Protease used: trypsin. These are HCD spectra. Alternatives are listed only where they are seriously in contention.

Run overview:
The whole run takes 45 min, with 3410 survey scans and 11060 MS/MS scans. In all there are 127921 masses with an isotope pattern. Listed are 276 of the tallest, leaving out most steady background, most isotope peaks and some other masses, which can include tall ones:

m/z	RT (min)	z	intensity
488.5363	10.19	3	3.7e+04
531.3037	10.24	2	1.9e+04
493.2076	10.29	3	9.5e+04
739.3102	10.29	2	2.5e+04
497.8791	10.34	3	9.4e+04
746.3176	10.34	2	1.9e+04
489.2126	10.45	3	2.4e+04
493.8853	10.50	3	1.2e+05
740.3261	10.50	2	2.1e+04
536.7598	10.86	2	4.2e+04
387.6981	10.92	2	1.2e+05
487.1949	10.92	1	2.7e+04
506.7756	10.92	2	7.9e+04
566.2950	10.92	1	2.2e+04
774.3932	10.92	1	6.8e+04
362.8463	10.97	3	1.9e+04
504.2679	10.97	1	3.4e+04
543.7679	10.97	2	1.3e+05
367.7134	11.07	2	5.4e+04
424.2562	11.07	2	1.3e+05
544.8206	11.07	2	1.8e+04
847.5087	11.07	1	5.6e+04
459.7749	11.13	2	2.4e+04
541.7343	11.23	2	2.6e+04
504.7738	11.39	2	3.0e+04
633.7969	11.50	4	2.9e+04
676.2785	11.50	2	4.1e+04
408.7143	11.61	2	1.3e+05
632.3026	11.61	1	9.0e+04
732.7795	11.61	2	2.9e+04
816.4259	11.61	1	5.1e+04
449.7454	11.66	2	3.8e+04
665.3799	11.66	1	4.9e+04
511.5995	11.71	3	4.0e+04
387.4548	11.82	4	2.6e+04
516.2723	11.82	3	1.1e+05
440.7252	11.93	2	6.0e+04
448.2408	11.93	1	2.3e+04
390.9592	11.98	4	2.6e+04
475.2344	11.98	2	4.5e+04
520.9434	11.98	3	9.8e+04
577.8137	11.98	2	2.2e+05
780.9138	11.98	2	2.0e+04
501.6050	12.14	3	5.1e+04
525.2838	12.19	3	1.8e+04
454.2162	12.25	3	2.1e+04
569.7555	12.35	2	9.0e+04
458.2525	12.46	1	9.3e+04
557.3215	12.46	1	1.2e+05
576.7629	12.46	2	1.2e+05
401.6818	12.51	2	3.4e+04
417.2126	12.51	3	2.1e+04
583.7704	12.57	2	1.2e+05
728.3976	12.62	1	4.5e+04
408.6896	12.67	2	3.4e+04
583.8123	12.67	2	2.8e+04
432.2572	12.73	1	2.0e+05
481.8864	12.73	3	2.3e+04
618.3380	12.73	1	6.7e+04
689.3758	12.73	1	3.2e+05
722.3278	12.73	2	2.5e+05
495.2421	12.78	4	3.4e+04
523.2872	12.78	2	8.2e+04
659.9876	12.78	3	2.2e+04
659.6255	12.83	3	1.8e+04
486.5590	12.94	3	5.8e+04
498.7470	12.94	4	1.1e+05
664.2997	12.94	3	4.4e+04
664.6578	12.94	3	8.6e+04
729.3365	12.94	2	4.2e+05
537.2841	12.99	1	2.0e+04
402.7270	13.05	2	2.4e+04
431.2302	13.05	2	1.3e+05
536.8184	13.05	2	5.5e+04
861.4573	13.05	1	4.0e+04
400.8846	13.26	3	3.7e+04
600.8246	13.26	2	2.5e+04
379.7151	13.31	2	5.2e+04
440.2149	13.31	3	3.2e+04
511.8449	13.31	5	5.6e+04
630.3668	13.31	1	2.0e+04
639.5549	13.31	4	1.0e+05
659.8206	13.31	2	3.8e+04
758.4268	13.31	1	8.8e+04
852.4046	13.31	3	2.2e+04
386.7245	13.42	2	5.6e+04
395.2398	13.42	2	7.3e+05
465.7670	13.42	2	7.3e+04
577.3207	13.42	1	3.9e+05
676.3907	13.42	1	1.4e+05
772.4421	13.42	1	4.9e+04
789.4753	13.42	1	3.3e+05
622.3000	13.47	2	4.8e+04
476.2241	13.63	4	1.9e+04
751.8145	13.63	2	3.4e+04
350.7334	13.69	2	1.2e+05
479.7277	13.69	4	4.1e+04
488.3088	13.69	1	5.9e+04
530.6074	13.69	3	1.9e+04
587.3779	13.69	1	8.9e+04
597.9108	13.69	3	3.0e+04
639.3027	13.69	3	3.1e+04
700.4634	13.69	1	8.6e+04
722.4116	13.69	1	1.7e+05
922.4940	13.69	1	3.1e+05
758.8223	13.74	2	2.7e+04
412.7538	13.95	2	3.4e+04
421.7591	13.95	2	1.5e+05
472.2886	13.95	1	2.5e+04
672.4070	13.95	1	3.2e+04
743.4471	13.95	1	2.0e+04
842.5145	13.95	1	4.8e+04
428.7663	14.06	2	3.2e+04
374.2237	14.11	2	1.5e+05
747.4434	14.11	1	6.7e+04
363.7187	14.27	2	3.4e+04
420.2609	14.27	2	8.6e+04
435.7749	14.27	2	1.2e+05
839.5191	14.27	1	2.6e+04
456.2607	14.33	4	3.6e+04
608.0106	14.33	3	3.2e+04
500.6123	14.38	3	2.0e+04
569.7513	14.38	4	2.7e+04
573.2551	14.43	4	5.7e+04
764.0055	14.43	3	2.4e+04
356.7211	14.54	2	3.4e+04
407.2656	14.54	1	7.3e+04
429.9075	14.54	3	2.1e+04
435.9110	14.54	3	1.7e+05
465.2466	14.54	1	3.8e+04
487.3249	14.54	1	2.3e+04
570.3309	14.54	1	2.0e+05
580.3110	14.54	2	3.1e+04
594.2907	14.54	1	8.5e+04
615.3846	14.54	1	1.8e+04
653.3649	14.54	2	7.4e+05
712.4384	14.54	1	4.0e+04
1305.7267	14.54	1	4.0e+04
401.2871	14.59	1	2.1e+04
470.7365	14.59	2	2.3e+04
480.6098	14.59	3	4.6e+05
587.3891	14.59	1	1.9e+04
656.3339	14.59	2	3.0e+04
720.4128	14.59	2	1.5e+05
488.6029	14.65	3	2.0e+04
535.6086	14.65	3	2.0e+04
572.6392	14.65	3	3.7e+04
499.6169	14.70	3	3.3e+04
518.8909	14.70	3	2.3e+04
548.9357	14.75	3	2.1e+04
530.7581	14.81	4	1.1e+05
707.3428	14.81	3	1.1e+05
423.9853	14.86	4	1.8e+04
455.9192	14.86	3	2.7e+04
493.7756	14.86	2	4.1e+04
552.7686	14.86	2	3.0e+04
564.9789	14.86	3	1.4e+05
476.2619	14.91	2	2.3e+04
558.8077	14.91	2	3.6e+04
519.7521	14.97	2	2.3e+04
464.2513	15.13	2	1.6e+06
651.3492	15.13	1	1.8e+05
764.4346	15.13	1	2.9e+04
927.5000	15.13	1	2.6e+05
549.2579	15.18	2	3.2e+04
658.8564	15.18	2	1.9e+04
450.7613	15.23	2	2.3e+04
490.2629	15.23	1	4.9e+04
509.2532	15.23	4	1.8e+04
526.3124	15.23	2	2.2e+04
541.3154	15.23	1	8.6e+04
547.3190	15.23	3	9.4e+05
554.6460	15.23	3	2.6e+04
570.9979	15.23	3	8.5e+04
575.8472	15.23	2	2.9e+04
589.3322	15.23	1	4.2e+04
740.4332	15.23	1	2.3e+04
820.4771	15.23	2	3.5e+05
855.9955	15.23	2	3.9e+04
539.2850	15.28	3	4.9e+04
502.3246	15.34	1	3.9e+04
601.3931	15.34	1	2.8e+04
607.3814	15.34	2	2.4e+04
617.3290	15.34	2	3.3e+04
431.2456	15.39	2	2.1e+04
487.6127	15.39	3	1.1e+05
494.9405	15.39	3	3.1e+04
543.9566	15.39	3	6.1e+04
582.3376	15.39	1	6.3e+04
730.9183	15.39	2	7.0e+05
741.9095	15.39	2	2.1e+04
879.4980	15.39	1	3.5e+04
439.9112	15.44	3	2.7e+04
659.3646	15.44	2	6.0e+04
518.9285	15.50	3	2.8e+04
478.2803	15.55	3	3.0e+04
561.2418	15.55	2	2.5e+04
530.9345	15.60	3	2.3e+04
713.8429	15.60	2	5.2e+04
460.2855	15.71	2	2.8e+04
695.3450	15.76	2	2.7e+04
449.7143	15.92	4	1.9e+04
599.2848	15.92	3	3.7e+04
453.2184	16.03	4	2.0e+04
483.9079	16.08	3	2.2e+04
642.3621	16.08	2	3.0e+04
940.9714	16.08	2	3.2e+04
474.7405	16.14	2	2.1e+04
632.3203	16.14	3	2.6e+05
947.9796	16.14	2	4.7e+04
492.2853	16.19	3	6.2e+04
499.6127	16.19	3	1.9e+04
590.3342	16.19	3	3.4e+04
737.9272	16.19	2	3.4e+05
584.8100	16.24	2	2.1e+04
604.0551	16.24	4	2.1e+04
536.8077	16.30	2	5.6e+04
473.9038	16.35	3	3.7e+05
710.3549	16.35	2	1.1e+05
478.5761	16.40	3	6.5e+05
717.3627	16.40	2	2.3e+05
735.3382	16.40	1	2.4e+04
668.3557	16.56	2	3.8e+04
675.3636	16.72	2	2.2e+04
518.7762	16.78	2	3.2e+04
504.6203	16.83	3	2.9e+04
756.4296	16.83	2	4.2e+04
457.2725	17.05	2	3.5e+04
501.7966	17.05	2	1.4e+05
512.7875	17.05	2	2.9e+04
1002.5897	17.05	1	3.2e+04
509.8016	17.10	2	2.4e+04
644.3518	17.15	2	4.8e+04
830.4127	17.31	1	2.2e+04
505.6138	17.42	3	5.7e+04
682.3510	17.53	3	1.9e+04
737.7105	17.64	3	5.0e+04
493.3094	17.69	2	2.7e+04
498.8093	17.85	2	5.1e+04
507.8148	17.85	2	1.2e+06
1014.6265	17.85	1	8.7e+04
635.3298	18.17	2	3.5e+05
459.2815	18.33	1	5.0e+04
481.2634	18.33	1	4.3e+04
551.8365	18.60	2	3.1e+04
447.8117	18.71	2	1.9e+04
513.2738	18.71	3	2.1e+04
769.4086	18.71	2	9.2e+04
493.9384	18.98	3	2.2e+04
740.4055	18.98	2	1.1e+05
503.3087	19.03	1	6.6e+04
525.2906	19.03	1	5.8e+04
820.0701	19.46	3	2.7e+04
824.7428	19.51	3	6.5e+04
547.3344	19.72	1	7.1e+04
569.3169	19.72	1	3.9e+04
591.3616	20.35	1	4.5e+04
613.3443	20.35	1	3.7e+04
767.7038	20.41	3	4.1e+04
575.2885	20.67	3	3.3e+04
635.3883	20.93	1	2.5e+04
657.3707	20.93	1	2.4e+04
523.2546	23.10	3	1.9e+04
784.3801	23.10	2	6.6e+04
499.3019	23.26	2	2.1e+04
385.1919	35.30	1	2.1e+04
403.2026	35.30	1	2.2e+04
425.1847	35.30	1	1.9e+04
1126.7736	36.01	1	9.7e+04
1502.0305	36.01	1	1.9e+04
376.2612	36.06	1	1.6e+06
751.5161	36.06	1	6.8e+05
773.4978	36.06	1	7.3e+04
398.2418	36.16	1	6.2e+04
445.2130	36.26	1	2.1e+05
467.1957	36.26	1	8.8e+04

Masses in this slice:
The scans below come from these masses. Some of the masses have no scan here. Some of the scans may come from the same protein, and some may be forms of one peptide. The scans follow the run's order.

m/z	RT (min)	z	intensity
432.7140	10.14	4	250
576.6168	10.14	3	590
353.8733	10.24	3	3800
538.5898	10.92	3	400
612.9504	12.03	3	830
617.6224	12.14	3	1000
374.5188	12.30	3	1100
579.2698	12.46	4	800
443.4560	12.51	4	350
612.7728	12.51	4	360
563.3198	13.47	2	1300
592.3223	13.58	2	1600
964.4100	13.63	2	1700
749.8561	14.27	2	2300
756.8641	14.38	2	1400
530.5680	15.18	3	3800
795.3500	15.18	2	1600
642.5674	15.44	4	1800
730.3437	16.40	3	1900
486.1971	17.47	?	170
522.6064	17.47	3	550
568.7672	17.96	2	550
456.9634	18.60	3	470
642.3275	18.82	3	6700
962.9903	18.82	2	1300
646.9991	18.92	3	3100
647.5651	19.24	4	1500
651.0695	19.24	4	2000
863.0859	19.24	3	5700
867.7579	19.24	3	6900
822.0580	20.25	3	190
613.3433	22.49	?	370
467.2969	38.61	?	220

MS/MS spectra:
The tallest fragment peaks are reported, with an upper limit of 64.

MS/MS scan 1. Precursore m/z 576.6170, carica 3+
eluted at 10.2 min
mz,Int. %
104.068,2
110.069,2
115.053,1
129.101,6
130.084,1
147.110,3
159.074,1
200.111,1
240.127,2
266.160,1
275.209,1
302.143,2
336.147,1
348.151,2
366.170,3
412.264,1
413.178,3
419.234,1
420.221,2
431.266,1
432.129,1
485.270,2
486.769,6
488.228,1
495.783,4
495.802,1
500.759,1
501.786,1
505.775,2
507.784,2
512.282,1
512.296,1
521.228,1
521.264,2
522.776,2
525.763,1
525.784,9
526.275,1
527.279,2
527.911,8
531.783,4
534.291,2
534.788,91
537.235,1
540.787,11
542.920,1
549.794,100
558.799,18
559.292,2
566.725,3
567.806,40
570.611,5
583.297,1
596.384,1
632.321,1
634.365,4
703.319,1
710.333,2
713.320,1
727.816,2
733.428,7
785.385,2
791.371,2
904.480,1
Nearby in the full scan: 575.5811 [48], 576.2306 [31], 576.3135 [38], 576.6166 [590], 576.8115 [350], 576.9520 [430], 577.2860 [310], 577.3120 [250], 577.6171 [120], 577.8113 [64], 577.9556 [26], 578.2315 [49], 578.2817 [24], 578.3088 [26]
Matches:
  TGEERHDC(+57.02)FLAHKK: 0.90
Annotated peaks: 110.069 = imm. H; 129.101 = y1-H2O; 130.084 = y1-NH3; 147.110 = y1; 159.074 = b2; 275.209 = y2; 412.264 = y3; 413.178 = b7++; 500.759 = y8-H2O++; 566.725 = b9++; 570.611 = prec-H2O+++; 596.384 = y5; 710.333 = b6; 785.385 = y12++; 791.371 = b13++

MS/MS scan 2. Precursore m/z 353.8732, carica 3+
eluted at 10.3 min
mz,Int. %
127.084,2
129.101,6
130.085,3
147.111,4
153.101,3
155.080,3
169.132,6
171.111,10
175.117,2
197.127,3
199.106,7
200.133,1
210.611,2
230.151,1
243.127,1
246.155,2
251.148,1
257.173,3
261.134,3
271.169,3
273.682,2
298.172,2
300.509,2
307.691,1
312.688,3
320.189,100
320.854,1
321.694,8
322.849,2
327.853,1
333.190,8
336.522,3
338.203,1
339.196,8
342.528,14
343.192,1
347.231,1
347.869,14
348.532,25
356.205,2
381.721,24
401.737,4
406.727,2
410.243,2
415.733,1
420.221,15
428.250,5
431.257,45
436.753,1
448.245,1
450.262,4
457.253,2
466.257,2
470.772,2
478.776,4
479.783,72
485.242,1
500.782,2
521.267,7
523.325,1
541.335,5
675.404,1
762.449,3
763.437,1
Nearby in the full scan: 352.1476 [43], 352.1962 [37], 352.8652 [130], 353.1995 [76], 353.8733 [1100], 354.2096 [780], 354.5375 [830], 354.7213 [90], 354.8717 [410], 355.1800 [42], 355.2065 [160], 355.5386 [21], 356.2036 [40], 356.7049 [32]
Matches: not identified

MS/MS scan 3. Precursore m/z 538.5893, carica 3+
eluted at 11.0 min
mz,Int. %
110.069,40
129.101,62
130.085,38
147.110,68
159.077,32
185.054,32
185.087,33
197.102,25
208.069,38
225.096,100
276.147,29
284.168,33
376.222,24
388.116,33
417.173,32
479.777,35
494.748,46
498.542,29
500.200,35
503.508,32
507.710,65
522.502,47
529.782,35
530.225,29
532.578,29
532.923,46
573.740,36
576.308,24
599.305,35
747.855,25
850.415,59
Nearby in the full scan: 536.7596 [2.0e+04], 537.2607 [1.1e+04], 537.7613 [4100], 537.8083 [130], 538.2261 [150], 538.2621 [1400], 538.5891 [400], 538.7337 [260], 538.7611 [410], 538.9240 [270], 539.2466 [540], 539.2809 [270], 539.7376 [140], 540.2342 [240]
Matches:
  TGEER(+14.02)HDC(+57.02)FLAHK: 0.40
  TGEERHD(+14.02)C(+57.02)FLAHK: 0.40
  TGE(+14.02)ERHDC(+57.02)FLAHK: 0.05
  TGEE(+14.02)RHDC(+57.02)FLAHK: 0.05
Same sequence; the site is what is uncertain.
Annotated peaks, taking the likeliest candidate: 110.069 = imm. H; 129.101 = y1-H2O; 130.085 = y1-NH3; 147.110 = y1; 159.077 = b2; 284.168 = y2; 500.200 = b8++; 532.578 = prec-H2O+++; 532.923 = prec-NH3+++; 573.740 = b9++; 599.305 = y9++; 747.855 = y12-H2O++

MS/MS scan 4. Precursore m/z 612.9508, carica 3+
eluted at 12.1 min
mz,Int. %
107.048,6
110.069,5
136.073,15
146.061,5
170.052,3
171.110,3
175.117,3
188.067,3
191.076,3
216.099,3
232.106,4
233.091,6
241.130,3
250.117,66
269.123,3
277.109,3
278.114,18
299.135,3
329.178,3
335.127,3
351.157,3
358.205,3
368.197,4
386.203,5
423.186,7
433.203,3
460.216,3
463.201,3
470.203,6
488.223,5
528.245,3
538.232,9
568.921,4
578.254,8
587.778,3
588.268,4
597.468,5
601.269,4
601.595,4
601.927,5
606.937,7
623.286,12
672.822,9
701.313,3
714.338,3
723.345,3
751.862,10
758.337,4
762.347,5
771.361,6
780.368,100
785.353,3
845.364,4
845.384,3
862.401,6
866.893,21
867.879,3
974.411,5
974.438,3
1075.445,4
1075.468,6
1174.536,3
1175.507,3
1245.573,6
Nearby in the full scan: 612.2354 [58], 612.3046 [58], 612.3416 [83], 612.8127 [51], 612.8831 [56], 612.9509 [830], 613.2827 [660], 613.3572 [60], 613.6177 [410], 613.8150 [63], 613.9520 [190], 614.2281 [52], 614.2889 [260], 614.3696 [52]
Matches:
  NYGGTVAVTESGHTC(+57.02)QR: 0.99
Annotated peaks: 110.069 = imm. H; 136.073 = imm. Y; 175.117 = y1; 216.099 = int(GGT); 232.106 = y3++; 250.117 = a2; 278.114 = b2; 351.157 = y5++; 423.186 = y7++; 463.201 = y3; 538.232 = y9++; 587.778 = y10++; 606.937 = prec-H2O+++; 623.286 = y11++; 672.822 = y12++; 701.313 = y5; 714.338 = y13-H2O++; 723.345 = y13++; 751.862 = y14++; 758.337 = y6; 771.361 = y15-H2O++; 780.368 = y15++; 845.364 = y7; 974.411 = y8; 1075.468 = y9; 1174.536 = y10; 1245.573 = y11

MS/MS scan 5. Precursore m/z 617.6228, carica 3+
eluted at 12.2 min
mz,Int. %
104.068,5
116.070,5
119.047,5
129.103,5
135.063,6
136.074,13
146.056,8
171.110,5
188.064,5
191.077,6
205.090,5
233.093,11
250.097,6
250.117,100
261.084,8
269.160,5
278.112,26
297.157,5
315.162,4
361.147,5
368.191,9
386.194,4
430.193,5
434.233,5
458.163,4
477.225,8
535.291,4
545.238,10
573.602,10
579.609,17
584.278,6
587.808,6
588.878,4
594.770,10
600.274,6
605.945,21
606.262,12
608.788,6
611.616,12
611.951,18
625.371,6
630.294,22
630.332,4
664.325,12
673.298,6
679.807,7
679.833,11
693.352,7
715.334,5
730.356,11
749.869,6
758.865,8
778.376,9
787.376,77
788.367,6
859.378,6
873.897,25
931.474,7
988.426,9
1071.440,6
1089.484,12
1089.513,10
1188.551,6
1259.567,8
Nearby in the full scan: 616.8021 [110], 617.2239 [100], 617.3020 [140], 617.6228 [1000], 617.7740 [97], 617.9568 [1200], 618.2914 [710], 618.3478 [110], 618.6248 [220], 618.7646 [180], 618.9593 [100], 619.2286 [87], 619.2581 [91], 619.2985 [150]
Relative to scan 4, this peptide measures about 14.02 Da heavier. Shared peaks include that scan's b2. Moved by the same mass, divided by the ion's charge: scan 4's y3 to 477.225, y5 to 715.334, y7 to 859.378, y7++ to 430.193, y8 to 988.426.
Matches:
  NYGGTVAVTESGHTC(+57.02)QR(+14.02): 0.85
Annotated peaks: 136.074 = imm. Y; 250.117 = a2; 261.084 = b2-NH3; 278.112 = b2; 430.193 = y7++; 477.225 = y3; 545.238 = y9++; 579.609 = y16+++; 594.770 = y10++; 611.616 = prec-H2O+++; 611.951 = prec-NH3+++; 630.294 = y11++; 679.833 = y12++; 715.334 = y5; 730.356 = y13++; 749.869 = y14-H2O++; 758.865 = y14++; 778.376 = y15-H2O++; 787.376 = y15++; 859.378 = y7; 988.426 = y8; 1089.484 = y9; 1188.551 = y10; 1259.567 = y11

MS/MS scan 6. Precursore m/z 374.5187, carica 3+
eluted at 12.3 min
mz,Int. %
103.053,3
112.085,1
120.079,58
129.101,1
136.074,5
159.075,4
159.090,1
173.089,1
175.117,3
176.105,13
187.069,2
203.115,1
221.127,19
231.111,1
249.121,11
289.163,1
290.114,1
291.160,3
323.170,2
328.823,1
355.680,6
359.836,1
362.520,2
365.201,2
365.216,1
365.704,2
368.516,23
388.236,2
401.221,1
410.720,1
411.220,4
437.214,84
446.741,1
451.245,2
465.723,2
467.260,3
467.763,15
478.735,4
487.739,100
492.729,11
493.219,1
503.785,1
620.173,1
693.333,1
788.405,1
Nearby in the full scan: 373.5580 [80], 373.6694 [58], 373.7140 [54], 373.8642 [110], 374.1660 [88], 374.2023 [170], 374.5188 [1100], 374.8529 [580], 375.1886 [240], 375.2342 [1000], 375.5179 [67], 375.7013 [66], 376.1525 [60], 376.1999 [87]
Matches:
  FTYEYSRR: 0.99
Annotated peaks: 112.085 = imm. R-NH3; 120.079 = imm. F; 136.074 = imm. Y; 175.117 = y1; 221.127 = a2; 231.111 = b2-H2O; 249.121 = b2; 291.160 = y4++; 355.680 = y5++; 368.516 = prec-H2O+++; 401.221 = y3-NH3; 437.214 = y6++; 478.735 = y7-H2O++; 487.739 = y7++; 693.333 = y5-NH3

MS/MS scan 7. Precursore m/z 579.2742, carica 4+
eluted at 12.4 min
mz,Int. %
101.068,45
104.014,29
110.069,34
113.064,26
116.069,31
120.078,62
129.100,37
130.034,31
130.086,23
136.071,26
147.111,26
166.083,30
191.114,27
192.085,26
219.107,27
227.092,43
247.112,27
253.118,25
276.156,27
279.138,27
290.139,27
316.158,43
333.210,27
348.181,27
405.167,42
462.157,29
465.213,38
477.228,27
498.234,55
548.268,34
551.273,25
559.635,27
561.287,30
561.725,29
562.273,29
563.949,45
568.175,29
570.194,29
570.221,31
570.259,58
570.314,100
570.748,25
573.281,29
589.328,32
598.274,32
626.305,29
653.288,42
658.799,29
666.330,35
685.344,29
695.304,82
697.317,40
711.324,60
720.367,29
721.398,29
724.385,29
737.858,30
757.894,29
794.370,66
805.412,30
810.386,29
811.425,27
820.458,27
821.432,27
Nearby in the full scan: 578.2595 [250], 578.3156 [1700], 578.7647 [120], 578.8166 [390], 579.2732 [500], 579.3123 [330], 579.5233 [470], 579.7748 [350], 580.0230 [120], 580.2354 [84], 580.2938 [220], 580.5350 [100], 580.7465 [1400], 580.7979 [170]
Matches:
  AFQYHSKEQQC(+71.04)VVM(+15.99)AENSK: 0.35
Annotated peaks: 110.069 = imm. H; 120.078 = imm. F; 130.086 = y1-NH3; 147.111 = y1; 166.083 = y3-NH3++; 191.114 = a2; 477.228 = y4; 548.268 = y5; 598.274 = y10++; 653.288 = y11-H2O++; 695.304 = y6; 711.324 = b11++; 794.370 = y7; 810.386 = b13++

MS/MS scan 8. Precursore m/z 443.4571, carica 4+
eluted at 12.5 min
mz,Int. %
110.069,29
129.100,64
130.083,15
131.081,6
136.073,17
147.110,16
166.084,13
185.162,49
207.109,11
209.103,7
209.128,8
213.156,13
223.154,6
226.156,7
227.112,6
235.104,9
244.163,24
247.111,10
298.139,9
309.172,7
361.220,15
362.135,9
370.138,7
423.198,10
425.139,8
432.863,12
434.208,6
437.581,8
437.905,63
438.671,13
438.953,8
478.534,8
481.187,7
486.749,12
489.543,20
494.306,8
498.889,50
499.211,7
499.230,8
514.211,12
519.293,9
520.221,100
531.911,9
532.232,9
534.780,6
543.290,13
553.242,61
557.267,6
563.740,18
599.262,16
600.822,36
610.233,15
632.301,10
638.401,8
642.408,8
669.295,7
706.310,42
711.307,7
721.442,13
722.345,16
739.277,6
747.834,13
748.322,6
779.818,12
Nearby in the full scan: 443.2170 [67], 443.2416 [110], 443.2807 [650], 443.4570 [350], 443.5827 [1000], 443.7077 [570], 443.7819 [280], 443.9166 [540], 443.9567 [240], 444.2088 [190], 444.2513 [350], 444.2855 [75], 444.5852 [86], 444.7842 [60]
Matches:
  LVM(+15.99)DVAHIHEEC(+71.04)C(+57.02)K: 0.90
Annotated peaks: 110.069 = imm. H; 129.100 = y1-H2O; 147.110 = y1; 185.162 = a2; 213.156 = b2; 362.135 = int(VM(+15.99)D); 370.138 = y5++; 423.198 = int(DVAH); 432.863 = y10+++; 438.671 = y6++; 438.953 = prec-H2O++++; 481.187 = y3; 520.221 = y12+++; 553.242 = y13+++; 563.740 = y8++; 599.262 = y9++; 610.233 = y4; 706.310 = y11++; 739.277 = y5; 779.818 = y12++

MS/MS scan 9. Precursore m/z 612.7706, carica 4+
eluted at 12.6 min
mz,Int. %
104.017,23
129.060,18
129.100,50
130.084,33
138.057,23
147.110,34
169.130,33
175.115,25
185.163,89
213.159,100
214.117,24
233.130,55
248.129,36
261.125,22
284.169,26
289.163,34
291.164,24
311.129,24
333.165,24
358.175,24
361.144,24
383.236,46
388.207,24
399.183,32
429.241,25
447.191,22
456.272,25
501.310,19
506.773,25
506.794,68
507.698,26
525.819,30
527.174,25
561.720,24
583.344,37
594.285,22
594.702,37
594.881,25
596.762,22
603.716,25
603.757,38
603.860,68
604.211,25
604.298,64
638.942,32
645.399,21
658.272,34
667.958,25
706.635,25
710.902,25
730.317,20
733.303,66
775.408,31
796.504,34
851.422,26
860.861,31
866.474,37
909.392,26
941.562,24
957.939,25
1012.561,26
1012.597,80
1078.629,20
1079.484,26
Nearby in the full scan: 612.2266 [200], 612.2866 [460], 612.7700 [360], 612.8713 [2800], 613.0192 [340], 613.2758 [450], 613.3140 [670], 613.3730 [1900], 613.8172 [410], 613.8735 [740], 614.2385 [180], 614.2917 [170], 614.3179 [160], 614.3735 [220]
Matches: no peptide assigned

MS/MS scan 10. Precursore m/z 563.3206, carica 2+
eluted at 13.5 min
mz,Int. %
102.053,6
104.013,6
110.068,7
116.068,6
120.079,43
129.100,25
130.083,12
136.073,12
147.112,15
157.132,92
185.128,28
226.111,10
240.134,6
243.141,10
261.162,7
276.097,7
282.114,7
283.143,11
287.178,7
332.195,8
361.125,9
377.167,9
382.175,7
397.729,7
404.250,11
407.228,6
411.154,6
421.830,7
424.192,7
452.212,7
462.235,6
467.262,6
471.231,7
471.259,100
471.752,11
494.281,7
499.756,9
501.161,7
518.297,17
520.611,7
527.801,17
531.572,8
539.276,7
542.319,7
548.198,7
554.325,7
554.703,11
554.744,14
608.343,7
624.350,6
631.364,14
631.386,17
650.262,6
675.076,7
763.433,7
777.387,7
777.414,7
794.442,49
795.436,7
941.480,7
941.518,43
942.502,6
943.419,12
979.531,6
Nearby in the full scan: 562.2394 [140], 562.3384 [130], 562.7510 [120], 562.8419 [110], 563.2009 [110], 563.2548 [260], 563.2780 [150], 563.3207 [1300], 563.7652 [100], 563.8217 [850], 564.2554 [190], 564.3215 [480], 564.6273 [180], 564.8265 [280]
Matches:
  AIFYINKEK: 0.99
Annotated peaks: 120.079 = imm. F; 136.073 = imm. Y; 147.112 = y1; 157.132 = a2; 185.128 = b2; 261.162 = int(IF); 332.195 = b3; 397.729 = y6++; 404.250 = y3; 471.259 = y7++; 518.297 = y4; 527.801 = y8++; 608.343 = b5; 631.386 = y5; 777.414 = y6-NH3; 794.442 = y6; 941.518 = y7; 979.531 = b8

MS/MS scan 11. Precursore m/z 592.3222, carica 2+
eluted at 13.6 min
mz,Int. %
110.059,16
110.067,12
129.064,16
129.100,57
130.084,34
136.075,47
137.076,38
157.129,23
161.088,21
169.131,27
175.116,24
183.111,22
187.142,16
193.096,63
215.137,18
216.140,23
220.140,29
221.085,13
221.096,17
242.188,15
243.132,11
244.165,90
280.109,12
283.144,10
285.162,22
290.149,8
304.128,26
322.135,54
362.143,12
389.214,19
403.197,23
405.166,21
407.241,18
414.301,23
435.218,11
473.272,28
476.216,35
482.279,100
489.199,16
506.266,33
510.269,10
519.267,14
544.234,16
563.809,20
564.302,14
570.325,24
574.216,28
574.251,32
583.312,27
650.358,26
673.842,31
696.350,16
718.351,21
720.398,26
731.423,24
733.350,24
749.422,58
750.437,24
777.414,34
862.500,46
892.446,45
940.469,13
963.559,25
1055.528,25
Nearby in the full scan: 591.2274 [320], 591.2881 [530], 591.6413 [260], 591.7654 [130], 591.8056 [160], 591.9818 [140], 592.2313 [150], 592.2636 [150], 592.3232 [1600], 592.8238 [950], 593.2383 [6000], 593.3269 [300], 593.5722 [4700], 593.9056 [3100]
Matches:
  GYTLVKDYPK: 0.99
Annotated peaks: 129.100 = y1-H2O; 130.084 = y1-NH3; 136.075 = imm. Y; 187.142 = int(TL-CO); 193.096 = a2; 215.137 = int(TL); 221.096 = b2; 244.165 = y2; 304.128 = b3-H2O; 322.135 = b3; 389.214 = b7++; 435.218 = b4; 473.272 = y8-H2O++; 482.279 = y8++; 510.269 = b9-H2O++; 519.267 = b9++; 563.809 = y9++; 583.312 = prec-H2O++; 650.358 = y5; 731.423 = y6-H2O; 749.422 = y6; 777.414 = b7; 862.500 = y7; 940.469 = b8; 963.559 = y8

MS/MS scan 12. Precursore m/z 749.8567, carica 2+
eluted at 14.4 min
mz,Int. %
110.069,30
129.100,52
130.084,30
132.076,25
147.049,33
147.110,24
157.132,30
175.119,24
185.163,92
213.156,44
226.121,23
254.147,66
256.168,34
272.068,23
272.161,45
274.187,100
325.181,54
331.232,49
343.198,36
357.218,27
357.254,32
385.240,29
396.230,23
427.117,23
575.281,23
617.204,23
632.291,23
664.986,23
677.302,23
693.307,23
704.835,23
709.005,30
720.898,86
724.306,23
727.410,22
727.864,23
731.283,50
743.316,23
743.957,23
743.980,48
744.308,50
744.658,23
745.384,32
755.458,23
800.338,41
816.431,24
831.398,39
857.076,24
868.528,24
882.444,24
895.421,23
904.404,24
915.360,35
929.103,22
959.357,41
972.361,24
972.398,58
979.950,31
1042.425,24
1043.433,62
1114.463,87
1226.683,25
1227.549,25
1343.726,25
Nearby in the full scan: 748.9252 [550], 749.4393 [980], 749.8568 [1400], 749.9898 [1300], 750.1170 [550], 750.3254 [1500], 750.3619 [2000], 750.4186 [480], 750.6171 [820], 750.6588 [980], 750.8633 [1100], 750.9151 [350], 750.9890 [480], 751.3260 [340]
Matches:
  LSALAAGDGSGYTC(+57.02)R: 0.99
Annotated peaks: 175.119 = y1; 254.147 = b3-H2O; 256.168 = int(ALA); 272.161 = b3; 343.198 = int(SALA); 357.254 = a4; 385.240 = b4; 693.307 = y14++; 743.316 = y6; 800.338 = y7; 882.444 = b11-H2O; 915.360 = y8; 972.398 = y9; 1043.433 = y10; 1114.463 = y11; 1227.549 = y12

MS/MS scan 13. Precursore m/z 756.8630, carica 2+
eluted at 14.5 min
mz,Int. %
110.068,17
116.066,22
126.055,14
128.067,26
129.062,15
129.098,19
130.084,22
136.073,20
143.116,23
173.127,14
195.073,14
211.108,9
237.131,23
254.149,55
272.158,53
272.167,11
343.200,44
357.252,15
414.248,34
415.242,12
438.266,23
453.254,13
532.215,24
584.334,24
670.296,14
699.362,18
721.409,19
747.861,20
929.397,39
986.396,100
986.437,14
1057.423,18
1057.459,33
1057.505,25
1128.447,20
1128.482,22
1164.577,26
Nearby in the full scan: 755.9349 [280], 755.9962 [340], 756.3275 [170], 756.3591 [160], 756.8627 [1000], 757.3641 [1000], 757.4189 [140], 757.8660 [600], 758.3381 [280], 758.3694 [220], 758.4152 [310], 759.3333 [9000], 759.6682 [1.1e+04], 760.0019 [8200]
Compared with scan 12, the neutral mass is about 14.01 Da heavier. The peaks in common include that scan's b3. Moved by the same mass: scan 12's y9 to 986.396, y10 to 1057.423, y11 to 1128.482.
Matches:
  LSALAAGDGSGYTC(+57.02)R(+14.02): 0.60
  LSALAAGD(+14.02)GSGYTC(+57.02)R: 0.25
Same sequence; the site is what is uncertain.
Annotated peaks, taking the likeliest candidate: 136.073 = imm. Y; 173.127 = a2; 254.149 = b3-H2O; 272.158 = b3; 438.266 = b5-H2O; 584.334 = b7; 670.296 = y5; 699.362 = b8; 747.861 = prec-H2O++; 986.396 = y9; 1057.423 = y10; 1128.482 = y11

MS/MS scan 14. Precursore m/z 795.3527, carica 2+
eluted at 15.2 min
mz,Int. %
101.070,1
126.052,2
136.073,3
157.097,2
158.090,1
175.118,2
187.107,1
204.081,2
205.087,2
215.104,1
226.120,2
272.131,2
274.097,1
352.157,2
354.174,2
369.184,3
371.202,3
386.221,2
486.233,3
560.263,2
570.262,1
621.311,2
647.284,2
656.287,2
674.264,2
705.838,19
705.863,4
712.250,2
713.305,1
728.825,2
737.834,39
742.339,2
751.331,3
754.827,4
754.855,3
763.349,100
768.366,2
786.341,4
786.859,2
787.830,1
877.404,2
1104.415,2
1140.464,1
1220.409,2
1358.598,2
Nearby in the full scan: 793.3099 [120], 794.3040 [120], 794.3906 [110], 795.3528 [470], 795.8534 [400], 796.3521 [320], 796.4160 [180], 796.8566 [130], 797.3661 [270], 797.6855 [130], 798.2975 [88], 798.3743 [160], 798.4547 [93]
Matches:
  DVRDYFM(+15.99)SC(+71.04)PNR: 0.90
Annotated peaks: 136.073 = imm. Y; 158.090 = y1-NH3; 175.118 = y1; 187.107 = a2; 215.104 = b2; 272.131 = y2-NH3; 354.174 = b3-NH3; 369.184 = y3-NH3; 371.202 = b3; 386.221 = y3; 486.233 = b4; 560.263 = y4; 647.284 = y5; 705.838 = y11-CH4SO++; 728.825 = y11-H2O++; 737.834 = y11++; 763.349 = prec-CH4SO++; 786.341 = prec-H2O++; 877.404 = y7-CH4SO

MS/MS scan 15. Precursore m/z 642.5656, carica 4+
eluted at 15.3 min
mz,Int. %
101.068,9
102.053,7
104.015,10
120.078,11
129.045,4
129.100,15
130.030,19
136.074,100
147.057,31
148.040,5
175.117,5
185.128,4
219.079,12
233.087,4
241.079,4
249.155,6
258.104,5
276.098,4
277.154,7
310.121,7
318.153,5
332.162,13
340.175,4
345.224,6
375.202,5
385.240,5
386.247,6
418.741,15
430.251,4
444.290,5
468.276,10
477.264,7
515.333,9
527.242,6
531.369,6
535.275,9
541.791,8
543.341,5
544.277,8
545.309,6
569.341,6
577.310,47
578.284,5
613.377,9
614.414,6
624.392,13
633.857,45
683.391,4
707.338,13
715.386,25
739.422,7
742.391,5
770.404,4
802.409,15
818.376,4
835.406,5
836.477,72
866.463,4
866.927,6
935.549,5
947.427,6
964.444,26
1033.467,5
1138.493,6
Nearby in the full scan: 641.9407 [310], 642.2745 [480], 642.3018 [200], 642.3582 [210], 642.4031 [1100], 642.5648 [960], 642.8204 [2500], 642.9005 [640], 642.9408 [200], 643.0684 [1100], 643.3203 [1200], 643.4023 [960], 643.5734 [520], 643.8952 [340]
Matches:
  KSVDNYQE(+14.02)C(+57.02)YLAM(+15.99)VPSHAVVAR: 0.80
Annotated peaks: 136.074 = imm. Y; 175.117 = y1; 185.128 = int(LA); 219.079 = int(AM(+15.99)); 277.154 = int(YL); 332.162 = int(LAM(+15.99)); 345.224 = y3; 418.741 = y8++; 444.290 = y4; 468.276 = y9++; 477.264 = y13+++; 515.333 = y5; 527.242 = b5-NH3; 541.791 = y10++; 544.277 = b5; 545.309 = y11-CH4SO++; 577.310 = y11++; 578.284 = y15+++; 633.857 = y12++; 683.391 = y13-CH4SO++; 707.338 = b6; 715.386 = y13++; 739.422 = y7; 818.376 = b7-NH3; 835.406 = b7; 836.477 = y8; 866.927 = y15++; 935.549 = y9; 1138.493 = b9

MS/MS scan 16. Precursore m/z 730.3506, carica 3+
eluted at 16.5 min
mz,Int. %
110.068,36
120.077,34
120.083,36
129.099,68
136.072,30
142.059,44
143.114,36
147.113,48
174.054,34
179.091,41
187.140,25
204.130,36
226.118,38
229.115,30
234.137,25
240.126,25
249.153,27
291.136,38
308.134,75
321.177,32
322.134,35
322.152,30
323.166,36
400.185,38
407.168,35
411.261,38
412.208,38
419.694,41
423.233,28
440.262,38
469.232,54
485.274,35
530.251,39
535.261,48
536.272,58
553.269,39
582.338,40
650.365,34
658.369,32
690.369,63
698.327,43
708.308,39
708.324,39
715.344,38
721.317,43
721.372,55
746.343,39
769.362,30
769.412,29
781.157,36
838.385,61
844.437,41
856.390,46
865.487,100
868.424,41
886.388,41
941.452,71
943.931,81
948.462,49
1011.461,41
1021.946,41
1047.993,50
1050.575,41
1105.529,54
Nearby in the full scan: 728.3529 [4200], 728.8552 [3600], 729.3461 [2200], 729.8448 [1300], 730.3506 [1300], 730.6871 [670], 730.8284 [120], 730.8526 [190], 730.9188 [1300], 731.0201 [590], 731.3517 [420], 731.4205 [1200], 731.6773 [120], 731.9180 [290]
Matches:
  ANERVQYRC(+71.04)AAGFEYGQR: 0.35
Annotated peaks: 120.083 = imm. F; 136.072 = imm. Y; 400.185 = y6++; 419.694 = y7-H2O++; 553.269 = b5-NH3; 746.343 = y12++; 769.362 = b13++; 838.385 = y7-H2O; 856.390 = y7; 943.931 = b16++

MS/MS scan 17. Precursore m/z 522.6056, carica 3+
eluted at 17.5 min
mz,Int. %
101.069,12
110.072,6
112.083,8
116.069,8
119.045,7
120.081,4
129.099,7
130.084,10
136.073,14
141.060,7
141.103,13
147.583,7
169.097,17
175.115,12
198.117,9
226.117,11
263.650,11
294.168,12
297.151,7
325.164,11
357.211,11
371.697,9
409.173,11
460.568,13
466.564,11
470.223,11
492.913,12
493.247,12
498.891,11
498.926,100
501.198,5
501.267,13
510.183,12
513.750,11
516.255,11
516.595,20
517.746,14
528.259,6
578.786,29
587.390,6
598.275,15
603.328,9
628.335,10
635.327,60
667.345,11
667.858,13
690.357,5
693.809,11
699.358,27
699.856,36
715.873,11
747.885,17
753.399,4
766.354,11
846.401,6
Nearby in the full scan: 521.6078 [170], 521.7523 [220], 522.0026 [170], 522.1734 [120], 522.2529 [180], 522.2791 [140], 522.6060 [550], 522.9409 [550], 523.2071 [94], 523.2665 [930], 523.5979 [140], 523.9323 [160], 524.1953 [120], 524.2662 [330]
Matches:
  APQLTSPELM(+15.99)ALTR plus a sodium ion in place of a proton (+21.982 Da), site not determined: 0.40
Annotated peaks: 141.103 = a2; 169.097 = b2; 297.151 = b3; 498.926 = y13+++; 501.267 = prec-CH4SO+++; 516.595 = prec-H2O+++; 528.259 = y9++; 578.786 = y10++; 603.328 = y11-CH4SO++; 635.327 = y11++; 690.357 = y12-H2O++; 699.358 = y12++; 699.856 = y12++ M+1; 747.885 = y13++; 846.401 = b8

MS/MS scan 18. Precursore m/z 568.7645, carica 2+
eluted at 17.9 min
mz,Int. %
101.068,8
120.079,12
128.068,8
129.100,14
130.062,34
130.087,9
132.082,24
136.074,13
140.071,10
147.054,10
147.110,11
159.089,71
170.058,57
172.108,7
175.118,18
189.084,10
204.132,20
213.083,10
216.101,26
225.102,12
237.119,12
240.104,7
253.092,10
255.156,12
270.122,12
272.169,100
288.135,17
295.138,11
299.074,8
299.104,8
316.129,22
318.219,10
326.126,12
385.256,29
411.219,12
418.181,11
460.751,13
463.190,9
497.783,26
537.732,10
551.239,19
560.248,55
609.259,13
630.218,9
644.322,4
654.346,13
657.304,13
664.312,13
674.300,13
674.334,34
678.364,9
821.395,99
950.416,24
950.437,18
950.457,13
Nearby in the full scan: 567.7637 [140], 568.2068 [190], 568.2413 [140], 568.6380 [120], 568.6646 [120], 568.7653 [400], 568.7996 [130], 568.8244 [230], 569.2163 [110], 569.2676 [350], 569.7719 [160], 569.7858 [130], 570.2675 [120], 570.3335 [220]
Matches: unassigned

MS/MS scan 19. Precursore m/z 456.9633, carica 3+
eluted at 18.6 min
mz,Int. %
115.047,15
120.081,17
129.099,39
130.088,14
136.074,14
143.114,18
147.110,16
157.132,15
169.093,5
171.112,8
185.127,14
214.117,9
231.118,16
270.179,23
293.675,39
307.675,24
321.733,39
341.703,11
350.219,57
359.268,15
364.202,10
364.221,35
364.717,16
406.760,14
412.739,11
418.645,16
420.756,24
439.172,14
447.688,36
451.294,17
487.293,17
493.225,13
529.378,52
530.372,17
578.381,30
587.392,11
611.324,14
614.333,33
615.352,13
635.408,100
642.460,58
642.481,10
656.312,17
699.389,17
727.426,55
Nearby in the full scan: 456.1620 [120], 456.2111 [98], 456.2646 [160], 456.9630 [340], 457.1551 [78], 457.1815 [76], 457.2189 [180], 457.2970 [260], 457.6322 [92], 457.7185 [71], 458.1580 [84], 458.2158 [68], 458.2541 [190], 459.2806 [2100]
Matches:
  VNRPFLIAVVLK: 0.99
Annotated peaks: 120.081 = imm. F; 130.088 = y1-NH3; 147.110 = y1; 171.112 = int(AV); 185.127 = int(IA); 214.117 = b2; 307.675 = b5++; 321.733 = y6++; 359.268 = y3; 364.221 = b6++; 420.756 = b7++; 451.294 = prec-NH3+++; 529.378 = y5; 578.381 = y10++; 614.333 = b5; 635.408 = y11++; 642.460 = y6; 727.426 = b6

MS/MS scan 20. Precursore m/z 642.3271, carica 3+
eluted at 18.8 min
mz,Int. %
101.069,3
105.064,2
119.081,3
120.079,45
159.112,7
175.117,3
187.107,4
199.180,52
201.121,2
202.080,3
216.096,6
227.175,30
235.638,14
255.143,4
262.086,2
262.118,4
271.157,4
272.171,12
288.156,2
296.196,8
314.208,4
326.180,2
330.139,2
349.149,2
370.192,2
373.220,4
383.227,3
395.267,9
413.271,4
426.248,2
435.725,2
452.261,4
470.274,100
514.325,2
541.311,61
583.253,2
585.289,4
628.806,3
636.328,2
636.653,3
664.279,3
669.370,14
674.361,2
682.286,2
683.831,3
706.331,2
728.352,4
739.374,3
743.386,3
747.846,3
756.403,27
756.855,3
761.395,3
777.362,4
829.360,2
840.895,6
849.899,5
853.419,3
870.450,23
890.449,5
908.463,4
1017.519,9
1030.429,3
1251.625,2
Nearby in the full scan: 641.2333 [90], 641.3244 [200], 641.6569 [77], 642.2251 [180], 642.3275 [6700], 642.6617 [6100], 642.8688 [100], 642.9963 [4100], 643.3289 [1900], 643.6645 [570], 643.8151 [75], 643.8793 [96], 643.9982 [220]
Matches:
  IISVTC(+57.02)SFFNSQAPTPR: 0.99
Annotated peaks: 120.079 = imm. F; 159.112 = int(SV-CO); 175.117 = y1; 187.107 = int(SV); 199.180 = a2; 227.175 = b2; 235.638 = y4++; 255.143 = y2-NH3; 262.086 = int(TC(+57.02)); 262.118 = int(FN); 271.157 = y5++; 272.171 = y2; 288.156 = int(SVT); 296.196 = b3-H2O; 314.208 = b3; 326.180 = y6-H2O++; 370.192 = y7-NH3++; 373.220 = y3; 395.267 = b4-H2O; 413.271 = b4; 435.725 = y8++; 452.261 = y4-H2O; 470.274 = y4; 514.325 = b5; 541.311 = y5; 636.328 = prec-H2O+++; 636.653 = prec-NH3+++; 669.370 = y6; 674.361 = b6; 706.331 = y12++; 739.374 = y7-NH3; 743.386 = b7-H2O; 747.846 = y13-H2O++; 756.403 = y7; 756.855 = y13++; 761.395 = b7; 840.895 = y15-H2O++; 849.899 = y15++; 853.419 = y8-NH3; 870.450 = y8; 890.449 = b8-H2O; 908.463 = b8; 1017.519 = y9; 1251.625 = y11

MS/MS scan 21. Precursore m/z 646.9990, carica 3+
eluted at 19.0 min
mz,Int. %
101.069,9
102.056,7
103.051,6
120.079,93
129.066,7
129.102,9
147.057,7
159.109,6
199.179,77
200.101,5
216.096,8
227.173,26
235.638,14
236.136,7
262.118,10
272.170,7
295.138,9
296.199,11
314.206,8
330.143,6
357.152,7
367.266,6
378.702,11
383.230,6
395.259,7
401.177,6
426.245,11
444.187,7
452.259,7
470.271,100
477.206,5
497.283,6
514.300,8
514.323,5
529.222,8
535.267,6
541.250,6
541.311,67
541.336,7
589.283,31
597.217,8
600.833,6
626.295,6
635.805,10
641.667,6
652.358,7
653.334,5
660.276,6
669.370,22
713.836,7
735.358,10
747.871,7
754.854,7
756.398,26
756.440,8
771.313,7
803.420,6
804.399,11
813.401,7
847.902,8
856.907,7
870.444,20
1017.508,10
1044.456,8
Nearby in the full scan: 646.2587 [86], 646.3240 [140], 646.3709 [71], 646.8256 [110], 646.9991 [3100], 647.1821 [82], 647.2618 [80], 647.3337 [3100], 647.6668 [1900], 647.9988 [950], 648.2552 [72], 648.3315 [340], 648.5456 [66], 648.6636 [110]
Compared with scan 20, this peptide measures about 14.02 Da heavier. Shared peaks include scan 20's y2, y4, y4++, y5, y6, y7, y8 and y9. Moved by the same mass, divided by the ion's charge: scan 20's y15++ to 856.907.
Matches:
  IISVTC(+71.04)SFFNSQAPTPR: 0.70
Annotated peaks: 101.069 = imm. Q; 120.079 = imm. F; 199.179 = a2; 200.101 = int(QA); 216.096 = int(SQ); 227.173 = b2; 235.638 = y4++; 262.118 = int(FN); 272.170 = y2; 296.199 = b3-H2O; 314.206 = b3; 378.702 = y7++; 395.259 = b4-H2O; 401.177 = int(NSQA); 452.259 = y4-H2O; 470.271 = y4; 477.206 = int(FNSQ); 514.323 = b5; 541.311 = y5; 669.370 = y6; 754.854 = y13-H2O++; 756.398 = y7; 813.401 = y14++; 847.902 = y15-H2O++; 856.907 = y15++; 870.444 = y8; 1017.508 = y9

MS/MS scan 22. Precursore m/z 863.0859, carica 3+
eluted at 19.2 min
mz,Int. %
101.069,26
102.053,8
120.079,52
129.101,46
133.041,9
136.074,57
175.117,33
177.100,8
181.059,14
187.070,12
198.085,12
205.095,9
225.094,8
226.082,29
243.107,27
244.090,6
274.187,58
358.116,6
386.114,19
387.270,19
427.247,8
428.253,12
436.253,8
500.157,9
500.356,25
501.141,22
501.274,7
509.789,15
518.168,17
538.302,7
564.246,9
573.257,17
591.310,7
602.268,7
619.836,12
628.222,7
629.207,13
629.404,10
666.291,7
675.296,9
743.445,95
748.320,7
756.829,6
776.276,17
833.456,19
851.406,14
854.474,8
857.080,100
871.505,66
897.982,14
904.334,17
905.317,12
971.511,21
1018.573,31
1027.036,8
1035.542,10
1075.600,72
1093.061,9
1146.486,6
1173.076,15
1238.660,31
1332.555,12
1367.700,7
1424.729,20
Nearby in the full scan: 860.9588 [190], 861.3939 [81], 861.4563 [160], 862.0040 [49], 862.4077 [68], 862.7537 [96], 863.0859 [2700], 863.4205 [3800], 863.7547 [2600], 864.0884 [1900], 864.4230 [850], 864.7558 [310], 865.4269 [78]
Matches:
  QNC(+57.02)DQFEKLGEYGFQNELIVR: 0.99
Annotated peaks: 101.069 = a1; 120.079 = imm. F; 136.074 = imm. Y; 175.117 = y1; 225.094 = b2-H2O; 226.082 = b2-NH3; 243.107 = b2; 274.187 = y2; 386.114 = b3-NH3; 387.270 = y3; 427.247 = y7-H2O++; 428.253 = int(EKLG); 436.253 = y7++; 500.157 = b4-H2O; 500.356 = y4; 501.141 = b4-NH3; 501.274 = y8-NH3++; 509.789 = y8++; 518.168 = b4; 538.302 = y9++; 573.257 = b9-H2O++; 602.268 = b10-NH3++; 619.836 = y10++; 628.222 = b5-H2O; 629.207 = b5-NH3; 629.404 = y5; 666.291 = b11-H2O++; 675.296 = b11++; 743.445 = y6; 748.320 = b12-NH3++; 756.829 = b12++; 776.276 = b6-NH3; 833.456 = y14++; 854.474 = y7-NH3; 857.080 = prec-H2O+++; 871.505 = y7; 897.982 = y15++; 904.334 = b7-H2O; 905.317 = b7-NH3; 971.511 = y16++; 1018.573 = y8; 1027.036 = y17-NH3++; 1035.542 = y17++; 1075.600 = y9; 1093.061 = y18++; 1146.486 = b9-NH3; 1173.076 = y19++; 1238.660 = y10; 1332.555 = b11-NH3; 1367.700 = y11; 1424.729 = y12

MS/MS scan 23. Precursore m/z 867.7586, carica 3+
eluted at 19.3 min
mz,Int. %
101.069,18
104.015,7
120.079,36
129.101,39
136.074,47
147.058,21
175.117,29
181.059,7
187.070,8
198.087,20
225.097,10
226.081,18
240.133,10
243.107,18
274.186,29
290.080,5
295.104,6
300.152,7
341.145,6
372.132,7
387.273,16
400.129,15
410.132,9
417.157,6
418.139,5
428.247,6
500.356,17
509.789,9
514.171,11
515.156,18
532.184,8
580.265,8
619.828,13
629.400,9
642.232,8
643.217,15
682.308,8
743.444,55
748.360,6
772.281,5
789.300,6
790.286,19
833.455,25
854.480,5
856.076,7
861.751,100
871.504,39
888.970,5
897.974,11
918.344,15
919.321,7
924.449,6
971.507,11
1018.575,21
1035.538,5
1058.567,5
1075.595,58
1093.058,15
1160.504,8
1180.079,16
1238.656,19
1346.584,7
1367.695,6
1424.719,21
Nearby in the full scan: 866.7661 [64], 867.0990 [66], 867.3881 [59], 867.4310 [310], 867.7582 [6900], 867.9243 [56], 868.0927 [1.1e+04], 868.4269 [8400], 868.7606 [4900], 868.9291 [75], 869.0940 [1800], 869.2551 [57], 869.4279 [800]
Compared with scan 22, this peptide measures about 14.02 Da heavier. The peaks in common include that scan's y10++, y11, y12, y14++, y15++, y16++, y17++ and y18++. Moved by the same mass, divided by the ion's charge: scan 22's b4 to 532.184, b11++ to 682.308, y19++ to 1180.079.
Matches:
  QNC(+71.04)DQFEKLGEYGFQNELIVR: 0.90
Annotated peaks: 101.069 = a1; 120.079 = imm. F; 136.074 = imm. Y; 175.117 = y1; 187.070 = int(GE); 225.097 = b2-H2O; 226.081 = b2-NH3; 243.107 = b2; 274.186 = y2; 290.080 = int(C(+71.04)D); 387.273 = y3; 400.129 = b3-NH3; 417.157 = b3; 418.139 = int(C(+71.04)DQ); 500.356 = y4; 509.789 = y8++; 514.171 = b4-H2O; 515.156 = b4-NH3; 532.184 = b4; 580.265 = b9-H2O++; 619.828 = y10++; 629.400 = y5; 642.232 = b5-H2O; 643.217 = b5-NH3; 682.308 = b11++; 743.444 = y6; 789.300 = b6-H2O; 790.286 = b6-NH3; 833.455 = y14++; 854.480 = y7-NH3; 861.751 = prec-H2O+++; 871.504 = y7; 888.970 = y15-H2O++; 897.974 = y15++; 918.344 = b7-H2O; 919.321 = b7-NH3; 971.507 = y16++; 1018.575 = y8; 1035.538 = y17++; 1058.567 = y9-NH3; 1075.595 = y9; 1093.058 = y18++; 1160.504 = b9-NH3; 1180.079 = y19++; 1238.656 = y10; 1346.584 = b11-NH3; 1367.695 = y11; 1424.719 = y12

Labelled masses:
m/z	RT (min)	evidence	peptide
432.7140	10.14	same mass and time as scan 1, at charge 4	TGEERHDC(+57.02)FLAHKK
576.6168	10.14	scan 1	TGEERHDC(+57.02)FLAHKK
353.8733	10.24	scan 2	unknown
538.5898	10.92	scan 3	TGEER(+14.02)HDC(+57.02)FLAHK (site uncertain)
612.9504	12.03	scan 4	NYGGTVAVTESGHTC(+57.02)QR
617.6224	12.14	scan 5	NYGGTVAVTESGHTC(+57.02)QR(+14.02)
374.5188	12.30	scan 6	FTYEYSRR
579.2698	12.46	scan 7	AFQYHSKEQQC(+71.04)VVM(+15.99)AENSK (only a guess)
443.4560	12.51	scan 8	LVM(+15.99)DVAHIHEEC(+71.04)C(+57.02)K
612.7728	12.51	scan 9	unknown
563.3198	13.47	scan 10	AIFYINKEK
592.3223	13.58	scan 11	GYTLVKDYPK
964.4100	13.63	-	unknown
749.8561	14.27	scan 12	LSALAAGDGSGYTC(+57.02)R
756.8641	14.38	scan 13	LSALAAGDGSGYTC(+57.02)R(+14.02) (site uncertain)
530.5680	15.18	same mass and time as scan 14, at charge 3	DVRDYFM(+15.99)SC(+71.04)PNR
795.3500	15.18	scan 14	DVRDYFM(+15.99)SC(+71.04)PNR
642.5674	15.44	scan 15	KSVDNYQE(+14.02)C(+57.02)YLAM(+15.99)VPSHAVVAR (uncertain)
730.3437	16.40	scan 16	ANERVQYRC(+71.04)AAGFEYGQR (only a guess)
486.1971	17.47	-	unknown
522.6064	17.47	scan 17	APQLTSPELM(+15.99)ALTR with a sodium ion in place of a proton (+21.982 Da); the site is not settled (only a guess)
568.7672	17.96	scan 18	unknown
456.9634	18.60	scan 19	VNRPFLIAVVLK
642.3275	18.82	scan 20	IISVTC(+57.02)SFFNSQAPTPR
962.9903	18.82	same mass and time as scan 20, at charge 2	IISVTC(+57.02)SFFNSQAPTPR
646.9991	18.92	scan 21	IISVTC(+71.04)SFFNSQAPTPR (uncertain)
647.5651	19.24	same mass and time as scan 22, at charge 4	QNC(+57.02)DQFEKLGEYGFQNELIVR
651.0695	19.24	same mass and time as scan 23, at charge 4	QNC(+71.04)DQFEKLGEYGFQNELIVR
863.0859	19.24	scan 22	QNC(+57.02)DQFEKLGEYGFQNELIVR
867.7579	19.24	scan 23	QNC(+71.04)DQFEKLGEYGFQNELIVR
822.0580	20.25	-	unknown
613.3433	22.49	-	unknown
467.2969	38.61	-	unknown